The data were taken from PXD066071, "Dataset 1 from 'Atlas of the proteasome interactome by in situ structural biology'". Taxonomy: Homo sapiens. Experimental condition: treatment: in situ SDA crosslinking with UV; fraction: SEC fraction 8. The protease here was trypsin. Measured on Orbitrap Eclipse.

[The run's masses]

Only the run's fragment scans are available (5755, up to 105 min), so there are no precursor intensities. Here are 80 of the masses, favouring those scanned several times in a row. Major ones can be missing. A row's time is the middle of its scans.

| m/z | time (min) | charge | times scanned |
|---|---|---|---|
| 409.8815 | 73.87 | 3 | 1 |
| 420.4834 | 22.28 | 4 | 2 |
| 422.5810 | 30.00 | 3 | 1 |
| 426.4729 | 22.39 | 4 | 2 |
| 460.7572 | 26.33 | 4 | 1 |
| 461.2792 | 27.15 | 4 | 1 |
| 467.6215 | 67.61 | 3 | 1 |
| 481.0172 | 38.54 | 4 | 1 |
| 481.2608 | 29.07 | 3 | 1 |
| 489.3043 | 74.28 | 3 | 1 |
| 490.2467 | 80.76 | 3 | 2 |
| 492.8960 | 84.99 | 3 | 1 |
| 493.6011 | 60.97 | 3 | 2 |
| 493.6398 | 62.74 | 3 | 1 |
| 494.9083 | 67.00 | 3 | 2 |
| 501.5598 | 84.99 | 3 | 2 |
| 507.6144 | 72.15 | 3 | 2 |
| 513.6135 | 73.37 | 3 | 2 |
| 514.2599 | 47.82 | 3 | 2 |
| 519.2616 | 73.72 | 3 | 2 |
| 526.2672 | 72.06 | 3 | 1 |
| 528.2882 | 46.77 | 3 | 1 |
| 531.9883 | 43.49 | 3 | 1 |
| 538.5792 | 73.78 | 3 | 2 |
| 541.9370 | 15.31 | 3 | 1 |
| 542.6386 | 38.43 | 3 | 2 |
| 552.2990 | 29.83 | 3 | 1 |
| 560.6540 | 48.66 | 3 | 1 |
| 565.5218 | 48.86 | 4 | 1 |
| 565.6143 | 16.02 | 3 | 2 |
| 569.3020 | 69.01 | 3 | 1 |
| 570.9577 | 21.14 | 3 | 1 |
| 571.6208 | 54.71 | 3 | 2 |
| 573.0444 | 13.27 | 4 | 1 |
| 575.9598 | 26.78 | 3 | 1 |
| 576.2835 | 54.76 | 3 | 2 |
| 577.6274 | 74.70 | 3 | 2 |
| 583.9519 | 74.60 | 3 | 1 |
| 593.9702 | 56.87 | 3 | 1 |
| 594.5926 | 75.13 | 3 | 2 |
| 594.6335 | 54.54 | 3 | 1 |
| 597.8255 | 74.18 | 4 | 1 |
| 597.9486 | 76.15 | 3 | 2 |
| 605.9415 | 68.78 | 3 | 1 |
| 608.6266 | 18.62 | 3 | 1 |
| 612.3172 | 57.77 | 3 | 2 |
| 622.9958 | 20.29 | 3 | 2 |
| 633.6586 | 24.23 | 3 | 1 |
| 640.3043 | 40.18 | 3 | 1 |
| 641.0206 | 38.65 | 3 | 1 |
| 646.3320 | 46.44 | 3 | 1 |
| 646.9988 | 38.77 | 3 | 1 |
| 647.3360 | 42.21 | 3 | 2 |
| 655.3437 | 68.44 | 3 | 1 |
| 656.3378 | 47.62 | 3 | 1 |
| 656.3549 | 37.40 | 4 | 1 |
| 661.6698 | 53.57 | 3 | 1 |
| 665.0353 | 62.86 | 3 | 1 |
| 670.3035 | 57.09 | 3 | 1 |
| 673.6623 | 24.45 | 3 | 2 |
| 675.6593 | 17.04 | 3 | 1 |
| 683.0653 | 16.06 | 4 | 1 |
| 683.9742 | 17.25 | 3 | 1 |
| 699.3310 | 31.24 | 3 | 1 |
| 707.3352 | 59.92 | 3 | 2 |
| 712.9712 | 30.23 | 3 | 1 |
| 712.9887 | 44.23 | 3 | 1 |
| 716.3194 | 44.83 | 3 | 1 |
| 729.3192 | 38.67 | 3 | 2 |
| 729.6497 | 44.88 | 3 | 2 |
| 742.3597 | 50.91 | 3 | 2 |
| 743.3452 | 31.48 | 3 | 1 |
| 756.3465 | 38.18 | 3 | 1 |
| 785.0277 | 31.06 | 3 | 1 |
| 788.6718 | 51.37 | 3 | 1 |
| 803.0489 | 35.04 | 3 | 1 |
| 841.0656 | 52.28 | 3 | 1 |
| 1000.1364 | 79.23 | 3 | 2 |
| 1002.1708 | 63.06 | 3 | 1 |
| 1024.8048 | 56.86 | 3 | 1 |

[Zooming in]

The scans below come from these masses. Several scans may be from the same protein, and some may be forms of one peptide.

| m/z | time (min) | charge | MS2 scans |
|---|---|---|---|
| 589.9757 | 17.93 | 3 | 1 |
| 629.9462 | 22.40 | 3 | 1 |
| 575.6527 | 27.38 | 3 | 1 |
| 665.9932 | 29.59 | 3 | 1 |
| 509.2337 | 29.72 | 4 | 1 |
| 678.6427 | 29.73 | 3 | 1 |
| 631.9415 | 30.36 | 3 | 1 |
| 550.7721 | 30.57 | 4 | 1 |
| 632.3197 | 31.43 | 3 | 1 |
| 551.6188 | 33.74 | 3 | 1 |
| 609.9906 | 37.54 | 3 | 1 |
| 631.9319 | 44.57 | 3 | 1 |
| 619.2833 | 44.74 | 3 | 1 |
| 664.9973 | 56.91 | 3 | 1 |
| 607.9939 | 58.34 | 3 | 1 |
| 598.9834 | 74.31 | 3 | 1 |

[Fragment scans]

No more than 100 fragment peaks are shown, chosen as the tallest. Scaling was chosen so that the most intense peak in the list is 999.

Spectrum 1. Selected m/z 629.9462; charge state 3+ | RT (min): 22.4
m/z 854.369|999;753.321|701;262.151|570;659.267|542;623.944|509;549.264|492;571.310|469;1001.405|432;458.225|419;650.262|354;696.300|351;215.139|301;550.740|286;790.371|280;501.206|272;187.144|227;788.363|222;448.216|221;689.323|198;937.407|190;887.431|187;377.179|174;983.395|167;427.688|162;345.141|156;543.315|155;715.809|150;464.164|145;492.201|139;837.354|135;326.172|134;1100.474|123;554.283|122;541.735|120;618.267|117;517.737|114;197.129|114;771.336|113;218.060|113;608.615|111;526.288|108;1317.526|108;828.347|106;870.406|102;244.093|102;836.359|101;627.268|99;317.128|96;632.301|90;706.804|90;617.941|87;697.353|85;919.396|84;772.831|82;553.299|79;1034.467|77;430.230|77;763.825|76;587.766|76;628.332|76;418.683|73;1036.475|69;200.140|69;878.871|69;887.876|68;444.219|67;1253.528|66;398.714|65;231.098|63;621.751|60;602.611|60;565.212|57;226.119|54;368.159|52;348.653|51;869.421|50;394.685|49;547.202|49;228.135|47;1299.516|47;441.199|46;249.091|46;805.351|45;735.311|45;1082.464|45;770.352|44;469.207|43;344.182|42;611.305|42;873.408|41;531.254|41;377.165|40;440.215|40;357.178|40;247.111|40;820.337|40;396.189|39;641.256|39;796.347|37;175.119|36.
Candidate sequences:
* ITENIGC(+57.02)VM(+15.99)TGM(+15.99)TADSR, high
Protein: Proteasome subunit alpha type-6 (PSMA6, P60900)
Explained peaks: 175.119 y1, 262.151 y2, 377.179 y3, 448.216 y4, 549.264 y5, 696.300 y6, 348.653 y6++, 753.321 y7, 377.165 y7++, 854.369 y8, 427.688 y8++, 1001.405 y9, 501.206 y9++, 1100.474 y10, 550.740 y10++, 1317.526 y12, 659.267 y12++, 715.809 y13++, 772.831 y14++, 837.354 y15++, 887.876 y16++, 215.139 b2, 344.182 b3, 458.225 b4, 571.310 b5, 628.332 b6, 788.363 b7, 887.431 b8, 1034.467 b9, 531.254 y5-H2O, 632.301 y6-CH4SO, 689.323 y7-CH4SO, 735.311 y7-H2O, 368.159 y7-H2O++, 790.371 y8-CH4SO, 836.359 y8-H2O, 418.683 y8-H2O++, 937.407 y9-CH4SO, 983.395 y9-H2O, 469.207 y9-CH4SO++, 492.201 y9-H2O++, 1036.475 y10-CH4SO, 1082.464 y10-H2O, 541.735 y10-H2O++, 621.751 y11-H2O++, 1253.528 y12-CH4SO, 1299.516 y12-H2O, 627.268 y12-CH4SO++, 650.262 y12-H2O++, 706.804 y13-H2O++, 763.825 y14-H2O++, 805.351 y15-CH4SO++, 828.347 y15-H2O++, 878.871 y16-H2O++, 197.129 b2-H2O, 326.172 b3-H2O, 440.215 b4-H2O, 441.199 b4-NH3, 553.299 b5-H2O, 554.283 b5-NH3, 611.305 b6-NH3, 770.352 b7-H2O, 771.336 b7-NH3, 869.421 b8-H2O, 870.406 b8-NH3, 187.144 a2, 430.230 a4, 543.315 a5, 608.615 parent-CH4SO+++, 623.944 parent-H2O+++, 200.140 internal NI-CO, 218.060 internal GC(+57.02), 228.135 internal NI, 231.098 internal TE, 244.093 internal EN, 247.111 internal VM(+15.99), 249.091 internal M(+15.99)T, 317.128 internal GC(+57.02)V, 345.141 internal TEN, 357.178 internal ENI, 464.164 internal GC(+57.02)VM(+15.99)

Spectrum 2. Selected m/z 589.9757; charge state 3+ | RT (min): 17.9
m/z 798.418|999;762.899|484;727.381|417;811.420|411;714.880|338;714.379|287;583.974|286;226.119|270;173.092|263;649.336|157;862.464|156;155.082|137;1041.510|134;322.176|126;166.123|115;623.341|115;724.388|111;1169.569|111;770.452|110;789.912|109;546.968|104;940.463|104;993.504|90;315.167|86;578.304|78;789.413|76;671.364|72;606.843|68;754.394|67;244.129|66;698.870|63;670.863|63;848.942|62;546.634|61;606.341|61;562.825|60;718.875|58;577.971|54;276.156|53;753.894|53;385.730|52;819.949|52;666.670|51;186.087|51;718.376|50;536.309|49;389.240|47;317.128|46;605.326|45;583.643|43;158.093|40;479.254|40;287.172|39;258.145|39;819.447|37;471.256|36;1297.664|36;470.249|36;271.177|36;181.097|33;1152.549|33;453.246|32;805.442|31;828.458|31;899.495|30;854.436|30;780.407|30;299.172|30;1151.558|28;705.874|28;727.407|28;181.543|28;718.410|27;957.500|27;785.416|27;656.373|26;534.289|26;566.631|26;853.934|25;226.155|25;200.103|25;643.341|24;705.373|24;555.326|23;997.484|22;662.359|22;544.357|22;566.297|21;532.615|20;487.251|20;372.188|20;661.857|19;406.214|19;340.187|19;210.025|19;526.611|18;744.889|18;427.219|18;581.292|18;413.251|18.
Candidate sequences:
* ATAAGVKQTESTSFLEK, high
Protein: Proteasome subunit alpha type-6 (PSMA6, P60900)
Explained peaks: 276.156 y2, 389.240 y3, 536.309 y4, 623.341 y5, 724.388 y6, 811.420 y7, 406.214 y7++, 940.463 y8, 1041.510 y9, 1169.569 y10, 1297.664 y11, 649.336 y11++, 698.870 y12++, 727.381 y13++, 762.899 y14++, 798.418 y15++, 532.615 y15+++, 848.942 y16++, 566.297 y16+++, 173.092 b2, 244.129 b3, 315.167 b4, 372.188 b5, 471.256 b6, 727.407 b8, 828.458 b9, 957.500 b10, 479.254 b10++, 258.145 y2-H2O, 605.326 y5-H2O, 1151.558 y10-H2O, 1152.549 y10-NH3, 718.376 y13-H2O++, 718.875 y13-NH3++, 753.894 y14-H2O++, 789.413 y15-H2O++, 789.912 y15-NH3++, 155.082 b2-H2O, 226.119 b3-H2O, 453.246 b6-H2O, 470.249 b10-H2O++, 287.172 a4, 583.974 parent-H2O+++, 200.103 internal AAG, 299.172 internal AAGV, 413.251 internal GVKQ, 487.251 internal KQTE, 566.631 y16+++ iso1, 754.394 y14-H2O++ iso1

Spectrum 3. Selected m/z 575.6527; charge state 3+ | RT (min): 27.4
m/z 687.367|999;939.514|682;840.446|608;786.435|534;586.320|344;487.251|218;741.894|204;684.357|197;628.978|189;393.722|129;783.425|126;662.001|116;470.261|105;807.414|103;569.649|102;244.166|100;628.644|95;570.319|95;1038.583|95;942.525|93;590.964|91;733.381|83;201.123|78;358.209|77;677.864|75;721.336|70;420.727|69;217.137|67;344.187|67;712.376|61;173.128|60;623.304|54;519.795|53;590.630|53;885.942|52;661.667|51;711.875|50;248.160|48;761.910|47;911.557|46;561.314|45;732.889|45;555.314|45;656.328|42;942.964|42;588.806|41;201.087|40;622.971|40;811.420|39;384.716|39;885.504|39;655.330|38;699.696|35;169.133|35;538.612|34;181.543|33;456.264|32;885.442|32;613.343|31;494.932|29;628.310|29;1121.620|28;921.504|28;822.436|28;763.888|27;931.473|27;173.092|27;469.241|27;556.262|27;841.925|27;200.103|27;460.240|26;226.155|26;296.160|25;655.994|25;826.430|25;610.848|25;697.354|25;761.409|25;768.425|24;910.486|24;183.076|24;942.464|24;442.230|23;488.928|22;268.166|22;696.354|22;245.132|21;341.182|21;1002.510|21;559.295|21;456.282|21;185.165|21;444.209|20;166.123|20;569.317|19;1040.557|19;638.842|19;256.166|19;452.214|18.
Candidate sequences:
* KPSEIEVGVVTVENPK, high
Protein: Proteasome subunit alpha type-6 (PSMA6, P60900)
Explained peaks: 244.166 y2, 358.209 y3, 487.251 y4, 586.320 y5, 687.367 y6, 344.187 y6++, 786.435 y7, 393.722 y7++, 885.504 y8, 942.525 y9, 226.155 b2, 442.230 b4, 555.314 b5, 684.357 b6, 783.425 b7, 840.446 b8, 420.727 b8++, 939.514 b9, 470.261 b9++, 1038.583 b10, 519.795 b10++, 570.319 b11++, 341.182 y3-NH3, 469.241 y4-H2O, 768.425 y7-H2O, 384.716 y7-H2O++, 741.894 y14-NH3++, 296.160 b3-NH3, 822.436 b8-H2O, 921.504 b9-H2O, 1121.620 b11-H2O, 561.314 b11-H2O++, 610.848 b12-H2O++, 732.889 b14-NH3++, 569.649 parent-H2O+++, 173.128 internal VT-CO, 201.123 internal VT, 256.166 internal VGV, 444.209 internal TVEN, 556.262 internal PSEIE, 655.330 internal PSEIEV

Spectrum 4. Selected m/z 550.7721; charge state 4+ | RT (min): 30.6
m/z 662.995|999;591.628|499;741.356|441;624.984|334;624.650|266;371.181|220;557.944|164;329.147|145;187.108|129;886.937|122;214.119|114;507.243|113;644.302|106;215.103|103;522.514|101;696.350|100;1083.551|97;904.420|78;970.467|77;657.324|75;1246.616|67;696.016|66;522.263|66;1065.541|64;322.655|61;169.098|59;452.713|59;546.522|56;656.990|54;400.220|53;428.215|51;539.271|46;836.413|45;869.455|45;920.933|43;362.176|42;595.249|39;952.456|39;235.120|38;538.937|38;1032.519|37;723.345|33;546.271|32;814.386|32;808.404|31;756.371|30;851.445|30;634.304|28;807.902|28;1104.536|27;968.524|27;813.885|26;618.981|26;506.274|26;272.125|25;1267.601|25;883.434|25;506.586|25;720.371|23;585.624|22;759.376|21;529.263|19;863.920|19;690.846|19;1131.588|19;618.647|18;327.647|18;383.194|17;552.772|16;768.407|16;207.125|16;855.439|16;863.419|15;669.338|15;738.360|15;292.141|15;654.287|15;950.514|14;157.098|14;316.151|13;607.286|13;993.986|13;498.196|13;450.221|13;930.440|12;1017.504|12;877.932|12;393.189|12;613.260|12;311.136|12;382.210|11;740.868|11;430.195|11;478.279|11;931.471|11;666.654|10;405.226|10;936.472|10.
Candidate sequences:
* GGVDVTGPHLYSIYPHGSTDK, high
Protein: Proteasome subunit beta type-7 (PSMB7, Q99436)
Explained peaks: 450.221 y4, 507.243 y5, 644.302 y6, 322.655 y6++, 741.356 y7, 371.181 y7++, 904.420 y8, 452.713 y8++, 1017.504 y9, 1104.536 y10, 552.772 y10++, 1267.601 y11, 634.304 y11++, 690.846 y12++, 759.376 y13++, 506.586 y13+++, 807.902 y14++, 538.937 y14+++, 836.413 y15++, 557.944 y15+++, 886.937 y16++, 591.628 y16+++, 936.472 y17++, 624.650 y17+++, 993.986 y18++, 662.995 y18+++, 696.016 y19+++, 522.263 y19++++, 214.119 b3, 329.147 b4, 428.215 b5, 529.263 b6, 723.345 y7-H2O, 362.176 y7-H2O++, 877.932 y16-H2O++, 311.136 b4-H2O, 400.220 a5, 546.271 parent-H2O++++, 546.522 parent-NH3++++, 157.098 internal GV, 187.108 internal VD-CO, 207.125 internal PH-CO, 215.103 internal VD, 235.120 internal PH, 272.125 internal GVD, 292.141 internal GPH, 316.151 internal DVT, 393.189 internal TGPH, 405.226 internal GPHL, 595.249 internal PHGSTD, 522.514 y19++++ iso1, 539.271 y14+++ iso1, 624.984 y17+++ iso1, 696.350 y19+++ iso1, 808.404 y14++ iso1

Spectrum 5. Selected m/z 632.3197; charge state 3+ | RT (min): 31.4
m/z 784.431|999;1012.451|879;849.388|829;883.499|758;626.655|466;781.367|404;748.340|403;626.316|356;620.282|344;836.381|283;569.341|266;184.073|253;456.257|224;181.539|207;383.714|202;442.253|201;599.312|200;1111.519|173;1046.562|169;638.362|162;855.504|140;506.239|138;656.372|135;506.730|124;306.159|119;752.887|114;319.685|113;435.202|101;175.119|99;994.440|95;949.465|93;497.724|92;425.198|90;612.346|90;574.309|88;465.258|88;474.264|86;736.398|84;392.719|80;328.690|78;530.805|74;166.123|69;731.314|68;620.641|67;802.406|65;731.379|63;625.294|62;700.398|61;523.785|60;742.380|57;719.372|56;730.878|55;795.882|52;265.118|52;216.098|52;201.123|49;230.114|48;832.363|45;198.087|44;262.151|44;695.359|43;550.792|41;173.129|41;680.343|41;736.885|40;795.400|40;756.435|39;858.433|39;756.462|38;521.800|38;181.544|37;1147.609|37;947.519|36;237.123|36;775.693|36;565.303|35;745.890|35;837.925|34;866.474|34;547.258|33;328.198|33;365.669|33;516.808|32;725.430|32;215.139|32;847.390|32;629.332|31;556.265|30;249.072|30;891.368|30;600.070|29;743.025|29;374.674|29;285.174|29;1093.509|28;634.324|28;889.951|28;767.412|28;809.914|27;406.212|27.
Candidate sequences:
* RIADISQVYTQNAEMR, high
Protein: Proteasome subunit alpha type-6 (PSMA6, P60900)
Explained peaks: 175.119 y1, 306.159 y2, 435.202 y3, 506.239 y4, 620.282 y5, 748.340 y6, 374.674 y6++, 849.388 y7, 425.198 y7++, 1012.451 y8, 506.730 y8++, 1111.519 y9, 556.265 y9++, 456.257 b4, 569.341 b5, 285.174 b5++, 656.372 b6, 328.690 b6++, 784.431 b7, 392.719 b7++, 883.499 b8, 442.253 b8++, 1046.562 b9, 523.785 b9++, 1147.609 b10, 574.309 b10++, 695.359 b12++, 730.878 b13++, 795.400 b14++, 731.314 y6-NH3, 365.669 y6-H2O++, 832.363 y7-NH3, 994.440 y8-H2O, 497.724 y8-H2O++, 1093.509 y9-H2O, 547.258 y9-H2O++, 638.362 b6-H2O, 319.685 b6-H2O++, 767.412 b7-NH3, 383.714 b7-H2O++, 866.474 b8-NH3, 565.303 b10-H2O++, 629.332 b11-H2O++, 756.435 a7, 855.504 a8, 626.316 parent-H2O+++, 173.129 internal IS-CO, 198.087 internal SQ-H2O, 201.123 internal IS, 216.098 internal SQ, 230.114 internal TQ, 237.123 internal YT-CO, 265.118 internal YT, 626.655 parent-H2O+++ iso1, 731.379 b13++ iso1

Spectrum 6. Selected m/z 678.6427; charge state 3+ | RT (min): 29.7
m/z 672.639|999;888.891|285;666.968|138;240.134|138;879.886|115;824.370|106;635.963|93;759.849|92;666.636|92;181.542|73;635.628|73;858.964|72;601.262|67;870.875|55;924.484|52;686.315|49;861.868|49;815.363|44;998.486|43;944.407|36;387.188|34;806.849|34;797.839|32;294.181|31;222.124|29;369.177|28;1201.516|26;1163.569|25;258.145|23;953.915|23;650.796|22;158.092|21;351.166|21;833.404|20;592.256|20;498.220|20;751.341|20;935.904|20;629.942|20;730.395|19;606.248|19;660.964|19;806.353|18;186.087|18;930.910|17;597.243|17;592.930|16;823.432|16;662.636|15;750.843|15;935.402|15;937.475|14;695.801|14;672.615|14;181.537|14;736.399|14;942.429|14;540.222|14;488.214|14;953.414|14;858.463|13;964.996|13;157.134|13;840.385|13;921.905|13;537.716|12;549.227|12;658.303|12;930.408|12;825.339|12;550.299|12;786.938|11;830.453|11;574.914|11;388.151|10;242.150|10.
Candidate sequences:
* EKEEFAVPENSSVQQFK + a calcium ion in place of two protons (+37.947 Da) (site open), fairly high
Protein: Ubiquilin-1 (UBQLN1, Q9UMX0) (or a close relative)
Explained peaks: 294.181 y2, 550.299 y4, 736.399 y6, 823.432 y7, 937.475 y8, 1201.516 y10, 601.262 y10++, 650.796 y11++, 686.315 y12++, 759.849 y13++, 824.370 y14++, 888.891 y15++, 592.930 y15+++, 635.628 y16+++, 258.145 b2, 387.188 b3, 833.404 b7, 549.227 b9++, 606.248 b10++, 806.849 b14++, 870.875 b15++, 944.407 b16++, 592.256 y10-H2O++, 750.843 y13-H2O++, 751.341 y13-NH3++, 815.363 y14-H2O++, 879.886 y15-H2O++, 240.134 b2-H2O, 369.177 b3-H2O, 498.220 b4-H2O, 540.222 b9-H2O++, 597.243 b10-H2O++, 797.839 b14-H2O++, 861.868 b15-H2O++, 935.402 b16-H2O++, 672.639 parent-H2O+++, 635.963 y16+++ iso1, 935.904 b16-H2O++ iso1

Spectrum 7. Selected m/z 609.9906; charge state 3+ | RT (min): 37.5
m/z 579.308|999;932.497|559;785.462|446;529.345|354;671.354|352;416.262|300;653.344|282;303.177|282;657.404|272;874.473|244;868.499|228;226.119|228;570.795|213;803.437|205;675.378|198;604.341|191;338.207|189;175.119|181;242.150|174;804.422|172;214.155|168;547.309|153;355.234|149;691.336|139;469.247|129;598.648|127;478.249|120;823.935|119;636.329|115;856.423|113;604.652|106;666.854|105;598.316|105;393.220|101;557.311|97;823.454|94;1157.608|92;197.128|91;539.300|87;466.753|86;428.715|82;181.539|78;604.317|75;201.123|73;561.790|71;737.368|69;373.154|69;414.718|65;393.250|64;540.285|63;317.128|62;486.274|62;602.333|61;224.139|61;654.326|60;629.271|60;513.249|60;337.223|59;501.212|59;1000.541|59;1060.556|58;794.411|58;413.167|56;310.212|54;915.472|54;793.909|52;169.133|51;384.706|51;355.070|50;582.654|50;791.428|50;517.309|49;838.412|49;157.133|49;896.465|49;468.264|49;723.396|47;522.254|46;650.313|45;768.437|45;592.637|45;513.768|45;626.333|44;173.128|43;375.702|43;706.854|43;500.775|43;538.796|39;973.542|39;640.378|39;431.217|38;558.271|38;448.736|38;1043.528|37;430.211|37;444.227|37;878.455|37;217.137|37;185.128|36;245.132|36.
Candidate sequences:
* QLIMANPQM(+15.99)QQLIQR, high
Protein: Ubiquilin-1 (UBQLN1, Q9UMX0) (or a close relative)
Explained peaks: 175.119 y1, 303.177 y2, 416.262 y3, 529.345 y4, 657.404 y5, 785.462 y6, 932.497 y7, 466.753 y7++, 1060.556 y8, 1157.608 y9, 579.308 y9++, 636.329 y10++, 737.368 y12++, 793.909 y13++, 242.150 b2, 355.234 b3, 486.274 b4, 557.311 b5, 671.354 b6, 896.465 b8, 640.378 y5-NH3, 768.437 y6-NH3, 868.499 y7-CH4SO, 915.472 y7-NH3, 1043.528 y8-NH3, 547.309 y9-CH4SO++, 570.795 y9-NH3++, 224.139 b2-H2O, 337.223 b3-H2O, 338.207 b3-NH3, 468.264 b4-H2O, 469.247 b4-NH3, 539.300 b5-H2O, 540.285 b5-NH3, 653.344 b6-H2O, 654.326 b6-NH3, 878.455 b8-H2O, 214.155 a2, 604.317 parent-NH3+++, 217.137 internal IM-CO, 226.119 internal PQ, 245.132 internal IM, 317.128 internal MAN, 373.154 internal PQM(+15.99), 430.211 internal IMAN, 501.212 internal PQM(+15.99)Q, 629.271 internal PQM(+15.99)QQ, 604.652 parent-NH3+++ iso1, 794.411 y13++ iso1

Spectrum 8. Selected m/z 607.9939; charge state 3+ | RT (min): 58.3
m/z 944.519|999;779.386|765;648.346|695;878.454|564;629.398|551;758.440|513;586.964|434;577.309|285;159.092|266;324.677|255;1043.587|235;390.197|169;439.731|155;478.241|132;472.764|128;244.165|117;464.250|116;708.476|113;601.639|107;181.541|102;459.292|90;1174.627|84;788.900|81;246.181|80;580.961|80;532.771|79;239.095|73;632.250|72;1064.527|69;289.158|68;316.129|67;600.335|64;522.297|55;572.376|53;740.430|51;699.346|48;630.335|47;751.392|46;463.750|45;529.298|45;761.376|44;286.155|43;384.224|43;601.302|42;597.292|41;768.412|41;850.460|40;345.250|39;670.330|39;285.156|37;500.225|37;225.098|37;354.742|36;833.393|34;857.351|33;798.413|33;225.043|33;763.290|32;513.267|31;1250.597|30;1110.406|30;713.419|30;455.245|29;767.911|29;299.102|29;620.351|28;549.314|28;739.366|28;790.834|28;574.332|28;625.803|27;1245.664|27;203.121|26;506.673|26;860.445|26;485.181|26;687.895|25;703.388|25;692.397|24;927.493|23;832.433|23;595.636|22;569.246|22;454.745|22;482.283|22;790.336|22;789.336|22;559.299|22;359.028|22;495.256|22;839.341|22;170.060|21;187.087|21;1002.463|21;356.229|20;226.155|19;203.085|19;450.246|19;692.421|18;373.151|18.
Candidate sequences:
* HSGPVVAMVWEGLNVVK, high
Protein: Isoform 3 of Nucleoside diphosphate kinase B (NME2, P22392-2) (or a close relative)
Explained peaks: 246.181 y2, 345.250 y3, 459.292 y4, 572.376 y5, 629.398 y6, 758.440 y7, 944.519 y8, 472.764 y8++, 1043.587 y9, 522.297 y9++, 1174.627 y10, 1245.664 y11, 225.098 b2, 478.241 b5, 577.309 b6, 289.158 b6++, 648.346 b7, 324.677 b7++, 779.386 b8, 390.197 b8++, 878.454 b9, 439.731 b9++, 1064.527 b10, 532.771 b10++, 597.292 b11++, 1250.597 b12, 625.803 b12++, 739.366 b14++, 788.900 b15++, 740.430 y7-H2O, 927.493 y8-NH3, 464.250 y8-NH3++, 559.299 b6-H2O, 630.335 b7-H2O, 761.376 b8-H2O, 860.445 b9-H2O, 450.246 a5, 549.314 a6, 620.351 a7, 751.392 a8, 850.460 a9, 203.085 internal AM, 285.156 internal GLN, 286.155 internal VW, 316.129 internal WE, 373.151 internal WEG, 384.224 internal GLNV, 159.092 Imm-W

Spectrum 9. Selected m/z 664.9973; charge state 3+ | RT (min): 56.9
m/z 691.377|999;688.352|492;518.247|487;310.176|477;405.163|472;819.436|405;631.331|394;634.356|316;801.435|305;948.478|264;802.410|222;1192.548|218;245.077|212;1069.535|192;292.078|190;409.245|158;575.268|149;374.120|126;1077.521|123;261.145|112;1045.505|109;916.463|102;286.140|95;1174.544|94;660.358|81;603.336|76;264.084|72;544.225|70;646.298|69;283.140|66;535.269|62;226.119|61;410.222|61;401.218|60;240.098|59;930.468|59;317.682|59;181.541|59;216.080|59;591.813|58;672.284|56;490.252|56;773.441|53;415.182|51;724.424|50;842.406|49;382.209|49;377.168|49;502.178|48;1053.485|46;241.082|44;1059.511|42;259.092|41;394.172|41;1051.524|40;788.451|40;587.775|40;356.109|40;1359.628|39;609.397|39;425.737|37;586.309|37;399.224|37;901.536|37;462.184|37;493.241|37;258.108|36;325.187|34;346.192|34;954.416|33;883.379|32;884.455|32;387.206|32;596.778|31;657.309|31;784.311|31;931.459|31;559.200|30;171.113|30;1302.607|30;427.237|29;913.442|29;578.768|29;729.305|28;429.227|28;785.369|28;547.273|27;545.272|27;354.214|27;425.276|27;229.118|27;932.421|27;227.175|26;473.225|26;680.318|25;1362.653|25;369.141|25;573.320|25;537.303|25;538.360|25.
Candidate sequences:
* C(+57.02)MILIGIDEEQGPQVYK, high
Protein: Proteasome subunit alpha type-6 (PSMA6, P60900)
Explained peaks: 310.176 y2, 409.245 y3, 537.303 y4, 634.356 y5, 317.682 y5++, 691.377 y6, 346.192 y6++, 819.436 y7, 410.222 y7++, 948.478 y8, 1077.521 y9, 1192.548 y10, 596.778 y10++, 1362.653 y12, 292.078 b2, 405.163 b3, 518.247 b4, 631.331 b5, 688.352 b6, 801.435 b7, 916.463 b8, 1045.505 b9, 1174.544 b10, 1302.607 b11, 1359.628 b12, 802.410 y7-NH3, 930.468 y8-H2O, 931.459 y8-NH3, 1059.511 y9-H2O, 587.775 y10-H2O++, 264.084 a2, 377.168 a3, 490.252 a4, 603.336 a5, 660.358 a6, 773.441 a7, 171.113 internal IG, 226.119 internal PQ, 227.175 internal IL, 229.118 internal ID, 240.098 internal EQ-H2O, 241.082 internal EE-H2O, 245.077 internal DE, 258.108 internal EQ, 259.092 internal EE, 283.140 internal QGP, 286.140 internal GID, 325.187 internal PQV, 356.109 internal DEE-H2O, 374.120 internal DEE, 382.209 internal GPQV, 399.224 internal IGID, 415.182 internal GIDE, 502.178 internal DEEQ

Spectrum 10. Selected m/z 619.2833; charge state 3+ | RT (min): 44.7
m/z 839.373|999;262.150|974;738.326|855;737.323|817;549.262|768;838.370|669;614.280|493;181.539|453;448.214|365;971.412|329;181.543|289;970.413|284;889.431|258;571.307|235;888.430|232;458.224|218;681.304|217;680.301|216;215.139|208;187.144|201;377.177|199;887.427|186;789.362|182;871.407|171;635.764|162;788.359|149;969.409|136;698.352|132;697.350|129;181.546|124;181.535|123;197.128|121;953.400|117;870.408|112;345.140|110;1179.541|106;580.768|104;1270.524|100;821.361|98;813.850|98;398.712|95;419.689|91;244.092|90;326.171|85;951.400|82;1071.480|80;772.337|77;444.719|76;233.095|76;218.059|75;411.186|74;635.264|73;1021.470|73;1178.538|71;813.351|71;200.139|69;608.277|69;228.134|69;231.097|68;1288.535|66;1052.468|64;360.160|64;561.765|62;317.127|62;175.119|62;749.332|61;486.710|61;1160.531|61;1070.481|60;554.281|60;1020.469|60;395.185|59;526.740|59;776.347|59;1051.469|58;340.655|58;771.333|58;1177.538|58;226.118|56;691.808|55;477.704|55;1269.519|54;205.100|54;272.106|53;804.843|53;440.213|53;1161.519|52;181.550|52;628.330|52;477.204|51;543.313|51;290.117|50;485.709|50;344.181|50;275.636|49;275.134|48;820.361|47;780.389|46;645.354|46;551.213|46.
Against scan 1, the neutral mass is about 31.99 Da lighter. Recurring here: scan 1's b6, b7, b8, y1, y2, y3, y4 and y5. Moved by the same mass, divided by the ion's charge: that scan's y9 to 969.409, y15++ to 821.361.
Candidate sequences:
* ITENIGC(+57.02)VMTGMTADSR, high
Protein: Proteasome subunit alpha type-6 (PSMA6, P60900)
Explained peaks: 175.119 y1, 262.150 y2, 377.177 y3, 448.214 y4, 549.262 y5, 275.134 y5++, 680.301 y6, 340.655 y6++, 737.323 y7, 838.370 y8, 419.689 y8++, 969.409 y9, 821.361 y15++, 215.139 b2, 344.181 b3, 458.224 b4, 571.307 b5, 628.330 b6, 788.359 b7, 887.427 b8, 360.160 y7-H2O++, 820.361 y8-H2O, 951.400 y9-H2O, 197.128 b2-H2O, 326.171 b3-H2O, 440.213 b4-H2O, 554.281 b5-NH3, 771.333 b7-NH3, 870.408 b8-NH3, 187.144 a2, 543.313 a5, 200.139 internal NI-CO, 205.100 internal MT-CO, 218.059 internal GC(+57.02), 228.134 internal NI, 231.097 internal TE, 233.095 internal MT, 244.092 internal EN, 272.106 internal MTG-H2O, 290.117 internal MTG, 317.127 internal GC(+57.02)V, 345.140 internal TEN

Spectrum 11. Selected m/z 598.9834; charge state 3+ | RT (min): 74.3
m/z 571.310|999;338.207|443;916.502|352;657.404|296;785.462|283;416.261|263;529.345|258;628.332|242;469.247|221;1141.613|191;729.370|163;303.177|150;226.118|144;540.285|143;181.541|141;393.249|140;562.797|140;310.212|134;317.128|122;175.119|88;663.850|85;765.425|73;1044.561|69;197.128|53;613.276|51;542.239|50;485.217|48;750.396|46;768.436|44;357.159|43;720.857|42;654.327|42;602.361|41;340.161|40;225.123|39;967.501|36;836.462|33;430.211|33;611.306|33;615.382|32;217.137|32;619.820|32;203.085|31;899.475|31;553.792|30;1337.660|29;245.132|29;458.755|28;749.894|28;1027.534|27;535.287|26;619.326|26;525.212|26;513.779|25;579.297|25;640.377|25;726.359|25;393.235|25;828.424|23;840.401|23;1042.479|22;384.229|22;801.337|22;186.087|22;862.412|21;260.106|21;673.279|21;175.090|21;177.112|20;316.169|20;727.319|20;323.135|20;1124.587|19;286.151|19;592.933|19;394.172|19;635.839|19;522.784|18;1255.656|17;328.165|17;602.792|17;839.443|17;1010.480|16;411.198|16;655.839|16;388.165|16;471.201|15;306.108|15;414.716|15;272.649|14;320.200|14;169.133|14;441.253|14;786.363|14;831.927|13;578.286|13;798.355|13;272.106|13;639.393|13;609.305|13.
Relative to scan 7, the neutral mass is about 33.02 Da lighter. The peaks in common include that scan's y1, y2, y3, y4, y5 and y6.
Candidate sequences:
* (-17.03)-QLIMANPQMQQLIQR, high
Protein: Ubiquilin-1 (UBQLN1, Q9UMX0) (or a close relative)
Explained peaks: 175.119 y1, 303.177 y2, 416.261 y3, 529.345 y4, 657.404 y5, 785.462 y6, 393.235 y6++, 916.502 y7, 458.755 y7++, 1044.561 y8, 522.784 y8++, 1141.613 y9, 571.310 y9++, 1255.656 y10, 628.332 y10++, 663.850 y11++, 729.370 y12++, 225.123 b2, 338.207 b3, 469.247 b4, 540.285 b5, 654.327 b6, 1010.480 b9, 286.151 y2-NH3, 640.377 y5-NH3, 768.436 y6-NH3, 899.475 y7-NH3, 1027.534 y8-NH3, 1124.587 y9-NH3, 562.797 y9-NH3++, 619.820 y10-NH3++, 720.857 y12-NH3++, 320.200 b3-H2O, 862.412 b8-NH3, 197.128 a2, 310.212 a3, 441.253 a4, 175.090 internal MA-CO, 186.087 internal AN, 203.085 internal MA, 217.137 internal IM-CO, 226.118 internal PQ, 245.132 internal IM, 260.106 internal QM, 316.169 internal IMA, 317.128 internal MAN, 340.161 internal NPQ, 357.159 internal PQM, 388.165 internal QMQ, 411.198 internal ANPQ, 430.211 internal IMAN, 471.201 internal NPQM, 485.217 internal PQMQ, 613.276 internal PQMQQ, 726.359 internal PQMQQL

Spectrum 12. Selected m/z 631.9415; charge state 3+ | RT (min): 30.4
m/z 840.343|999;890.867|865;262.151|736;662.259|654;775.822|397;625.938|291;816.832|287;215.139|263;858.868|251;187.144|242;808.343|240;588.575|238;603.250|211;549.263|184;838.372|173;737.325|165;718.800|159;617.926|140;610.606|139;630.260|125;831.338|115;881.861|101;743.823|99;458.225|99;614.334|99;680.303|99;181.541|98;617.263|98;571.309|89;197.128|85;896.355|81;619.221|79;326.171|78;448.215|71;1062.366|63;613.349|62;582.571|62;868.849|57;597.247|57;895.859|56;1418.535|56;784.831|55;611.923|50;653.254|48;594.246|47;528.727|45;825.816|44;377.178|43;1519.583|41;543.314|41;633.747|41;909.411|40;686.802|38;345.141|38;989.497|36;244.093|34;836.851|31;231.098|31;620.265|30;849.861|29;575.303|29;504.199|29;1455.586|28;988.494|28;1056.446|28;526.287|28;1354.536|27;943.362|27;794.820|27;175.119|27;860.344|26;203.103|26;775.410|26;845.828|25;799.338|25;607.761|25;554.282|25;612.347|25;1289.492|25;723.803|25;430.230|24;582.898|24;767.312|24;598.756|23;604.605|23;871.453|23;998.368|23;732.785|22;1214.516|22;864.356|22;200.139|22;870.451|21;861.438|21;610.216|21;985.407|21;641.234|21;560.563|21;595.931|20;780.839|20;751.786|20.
Candidate sequences: unassigned

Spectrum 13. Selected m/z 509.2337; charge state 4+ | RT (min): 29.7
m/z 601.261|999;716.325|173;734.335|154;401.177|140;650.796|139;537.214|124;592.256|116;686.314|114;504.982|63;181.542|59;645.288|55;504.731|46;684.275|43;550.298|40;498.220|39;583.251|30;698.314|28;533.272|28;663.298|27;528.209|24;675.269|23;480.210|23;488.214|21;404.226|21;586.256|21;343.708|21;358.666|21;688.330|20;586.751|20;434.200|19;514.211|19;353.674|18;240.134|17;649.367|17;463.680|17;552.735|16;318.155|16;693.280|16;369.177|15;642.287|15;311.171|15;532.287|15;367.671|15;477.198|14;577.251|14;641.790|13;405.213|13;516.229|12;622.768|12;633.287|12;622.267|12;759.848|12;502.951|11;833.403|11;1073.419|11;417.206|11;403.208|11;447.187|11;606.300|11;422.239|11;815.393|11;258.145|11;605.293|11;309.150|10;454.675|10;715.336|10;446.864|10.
Same neutral mass as scan 6, in a different charge state and at about the same time. Recurring here: that scan's b2, b7, y4, y10++, y11++, y12++ and y13++.
Candidate sequences:
* EKEEFAVPENSSVQQFK with a calcium ion in place of two protons (+37.947 Da) (unlocalised), fairly high
Protein: Ubiquilin-1 (UBQLN1, Q9UMX0) (or a close relative)
Explained peaks: 422.239 y3, 550.298 y4, 649.367 y5, 552.735 y9++, 601.261 y10++, 650.796 y11++, 686.314 y12++, 759.848 y13++, 258.145 b2, 516.229 b4, 663.298 b5, 734.335 b6, 367.671 b6++, 833.403 b7, 417.206 b7++, 693.280 b12++, 404.226 y3-H2O, 405.213 y3-NH3, 532.287 y4-H2O, 533.272 y4-NH3, 592.256 y10-H2O++, 641.790 y11-H2O++, 642.287 y11-NH3++, 240.134 b2-H2O, 369.177 b3-H2O, 498.220 b4-H2O, 645.288 b5-H2O, 716.325 b6-H2O, 358.666 b6-H2O++, 815.393 b7-H2O, 684.275 b12-H2O++, 504.731 parent-H2O++++, 504.982 parent-NH3++++, 477.198 internal EEFA

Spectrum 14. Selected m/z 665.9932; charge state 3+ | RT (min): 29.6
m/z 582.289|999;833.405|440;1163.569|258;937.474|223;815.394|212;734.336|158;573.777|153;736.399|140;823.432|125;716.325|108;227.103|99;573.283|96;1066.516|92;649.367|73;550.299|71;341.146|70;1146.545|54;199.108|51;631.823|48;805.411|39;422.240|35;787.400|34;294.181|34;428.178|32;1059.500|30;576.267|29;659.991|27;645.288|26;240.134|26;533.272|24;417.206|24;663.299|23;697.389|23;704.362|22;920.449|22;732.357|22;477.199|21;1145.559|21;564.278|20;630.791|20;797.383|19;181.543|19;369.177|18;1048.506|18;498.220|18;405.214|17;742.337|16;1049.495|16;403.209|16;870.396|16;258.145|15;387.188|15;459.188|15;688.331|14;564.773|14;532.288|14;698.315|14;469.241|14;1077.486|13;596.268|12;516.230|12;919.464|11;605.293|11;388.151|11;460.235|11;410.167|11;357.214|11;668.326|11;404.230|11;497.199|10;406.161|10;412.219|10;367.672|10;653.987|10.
Compared with scan 13, this peptide measures about 37.95 Da lighter. The peaks in common include that scan's b5, b6, b6++, b7, b7++, y3, y4 and y5. Moved by the same mass, divided by the ion's charge: that scan's y10++ to 582.289, y11++ to 631.823.
Candidate sequences:
* EKEEFAVPENSSVQQFK, high
Protein: Ubiquilin-1 (UBQLN1, Q9UMX0) (or a close relative)
Explained peaks: 294.181 y2, 422.240 y3, 550.299 y4, 649.367 y5, 736.399 y6, 823.432 y7, 412.219 y7++, 937.474 y8, 469.241 y8++, 1066.516 y9, 1163.569 y10, 582.289 y10++, 631.823 y11++, 258.145 b2, 387.188 b3, 516.230 b4, 663.299 b5, 734.336 b6, 367.672 b6++, 833.405 b7, 417.206 b7++, 1059.500 b9, 630.791 b11++, 404.230 y3-H2O, 405.214 y3-NH3, 532.288 y4-H2O, 533.272 y4-NH3, 919.464 y8-H2O, 920.449 y8-NH3, 460.235 y8-H2O++, 1048.506 y9-H2O, 1049.495 y9-NH3, 1145.559 y10-H2O, 1146.545 y10-NH3, 573.283 y10-H2O++, 573.777 y10-NH3++, 732.357 y13-NH3++, 240.134 b2-H2O, 369.177 b3-H2O, 498.220 b4-H2O, 645.288 b5-H2O, 716.325 b6-H2O, 815.394 b7-H2O, 805.411 a7, 659.991 parent-H2O+++, 199.108 internal PE-CO, 227.103 internal PE, 341.146 internal PEN, 388.151 internal EEF-H2O, 406.161 internal EEF, 428.178 internal PENS, 477.199 internal EEFA

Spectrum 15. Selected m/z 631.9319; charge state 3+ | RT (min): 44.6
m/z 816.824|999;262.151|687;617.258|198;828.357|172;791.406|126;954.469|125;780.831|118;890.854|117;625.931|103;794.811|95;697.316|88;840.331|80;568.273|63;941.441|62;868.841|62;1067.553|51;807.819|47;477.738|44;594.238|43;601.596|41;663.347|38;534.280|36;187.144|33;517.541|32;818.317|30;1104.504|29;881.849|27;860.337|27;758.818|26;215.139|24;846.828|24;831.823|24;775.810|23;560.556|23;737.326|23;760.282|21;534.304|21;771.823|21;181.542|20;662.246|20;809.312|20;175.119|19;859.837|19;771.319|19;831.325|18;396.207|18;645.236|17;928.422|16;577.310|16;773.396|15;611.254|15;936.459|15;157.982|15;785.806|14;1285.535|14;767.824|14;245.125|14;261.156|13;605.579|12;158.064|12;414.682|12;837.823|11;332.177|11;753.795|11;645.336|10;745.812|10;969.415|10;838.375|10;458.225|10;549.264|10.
Candidate sequences: unknown

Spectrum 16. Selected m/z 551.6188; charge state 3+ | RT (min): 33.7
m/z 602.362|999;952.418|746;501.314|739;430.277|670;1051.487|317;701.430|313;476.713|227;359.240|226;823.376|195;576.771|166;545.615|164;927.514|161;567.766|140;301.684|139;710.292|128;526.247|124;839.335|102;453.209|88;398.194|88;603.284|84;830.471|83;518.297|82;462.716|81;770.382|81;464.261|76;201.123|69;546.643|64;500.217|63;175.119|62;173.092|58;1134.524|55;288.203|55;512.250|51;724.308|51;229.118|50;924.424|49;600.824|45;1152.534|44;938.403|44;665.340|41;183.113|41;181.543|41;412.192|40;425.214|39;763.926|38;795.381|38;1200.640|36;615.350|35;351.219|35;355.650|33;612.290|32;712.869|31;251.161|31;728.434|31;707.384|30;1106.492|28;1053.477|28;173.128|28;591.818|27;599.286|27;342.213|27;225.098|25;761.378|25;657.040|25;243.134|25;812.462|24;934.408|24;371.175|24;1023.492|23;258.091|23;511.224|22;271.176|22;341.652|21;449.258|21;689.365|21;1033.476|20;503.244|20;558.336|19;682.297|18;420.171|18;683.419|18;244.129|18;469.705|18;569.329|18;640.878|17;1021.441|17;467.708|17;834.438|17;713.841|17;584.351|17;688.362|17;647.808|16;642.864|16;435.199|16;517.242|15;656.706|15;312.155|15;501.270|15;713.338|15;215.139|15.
Candidate sequences:
* LDSHPC(+57.02)LEVTAAALR, high
Protein: Aminopeptidase B (RNPEP, Q9H4A4)
Explained peaks: 175.119 y1, 288.203 y2, 359.240 y3, 430.277 y4, 501.314 y5, 251.161 y5++, 602.362 y6, 301.684 y6++, 701.430 y7, 351.219 y7++, 830.471 y8, 1200.640 y11, 600.824 y11++, 712.869 y13++, 770.382 y14++, 229.118 b2, 453.209 b4, 710.292 b6, 355.650 b6++, 823.376 b7, 412.192 b7++, 952.418 b8, 476.713 b8++, 1051.487 b9, 526.247 b9++, 1152.534 b10, 576.771 b10++, 612.290 b11++, 647.808 b12++, 271.176 y2-NH3, 342.213 y3-NH3, 584.351 y6-H2O, 683.419 y7-H2O, 812.462 y8-H2O, 591.818 y11-H2O++, 761.378 y14-H2O++, 435.199 b4-H2O, 934.408 b8-H2O, 467.708 b8-H2O++, 1033.476 b9-H2O, 517.242 b9-H2O++, 1134.524 b10-H2O, 567.766 b10-H2O++, 603.284 b11-H2O++, 201.123 a2, 425.214 a4, 682.297 a6, 795.381 a7, 924.424 a8, 1023.492 a9, 545.615 parent-H2O+++, 173.092 internal TA, 215.139 internal LE-CO, 225.098 internal SH, 243.134 internal LE, 244.129 internal TAA, 258.091 internal PC(+57.02), 371.175 internal PC(+57.02)L, 500.217 internal PC(+57.02)LE, 599.286 internal PC(+57.02)LEV

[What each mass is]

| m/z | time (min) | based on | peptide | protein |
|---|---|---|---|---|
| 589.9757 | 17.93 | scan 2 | ATAAGVKQTESTSFLEK | PSMA6 |
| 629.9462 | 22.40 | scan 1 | ITENIGC(+57.02)VM(+15.99)TGM(+15.99)TADSR | PSMA6 |
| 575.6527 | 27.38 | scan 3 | KPSEIEVGVVTVENPK | PSMA6 |
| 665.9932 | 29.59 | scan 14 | EKEEFAVPENSSVQQFK | UBQLN1 (or a close relative) |
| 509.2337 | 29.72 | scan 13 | EKEEFAVPENSSVQQFK + a calcium ion in place of two protons (+37.947 Da) (site open) | UBQLN1 (or a close relative) |
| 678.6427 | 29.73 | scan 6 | EKEEFAVPENSSVQQFK with a calcium ion in place of two protons (+37.947 Da); the site is not settled | UBQLN1 (or a close relative) |
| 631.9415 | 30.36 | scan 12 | no label | - |
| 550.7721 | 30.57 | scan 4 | GGVDVTGPHLYSIYPHGSTDK | PSMB7 |
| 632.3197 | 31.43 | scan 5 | RIADISQVYTQNAEMR | PSMA6 |
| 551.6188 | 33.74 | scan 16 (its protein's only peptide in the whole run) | LDSHPC(+57.02)LEVTAAALR | RNPEP (rests on one peptide) |
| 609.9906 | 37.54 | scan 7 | QLIMANPQM(+15.99)QQLIQR | UBQLN1 (or a close relative) |
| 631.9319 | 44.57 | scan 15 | no label | - |
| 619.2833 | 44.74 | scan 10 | ITENIGC(+57.02)VMTGMTADSR | PSMA6 |
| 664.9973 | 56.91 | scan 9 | C(+57.02)MILIGIDEEQGPQVYK | PSMA6 |
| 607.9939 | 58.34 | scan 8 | HSGPVVAMVWEGLNVVK | NME2 (or a close relative) |
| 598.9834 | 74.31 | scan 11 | (-17.03)-QLIMANPQMQQLIQR | UBQLN1 (or a close relative) |

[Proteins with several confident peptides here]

- Scans 1, 2, 3, 5, 9 and 10: 5 peptides of Proteasome subunit alpha type-6 (PSMA6, P60900). These scans cover residues 72-88, 117-132, 137-153, 165-181 and 211-226 of its 246 residues.
- Scans 6, 7, 11, 13 and 14: 2 peptides of Ubiquilin-1 (UBQLN1, Q9UMX0). These scans cover residues 46-62 and 207-221 of its 589 residues. Each could also come from a close relative.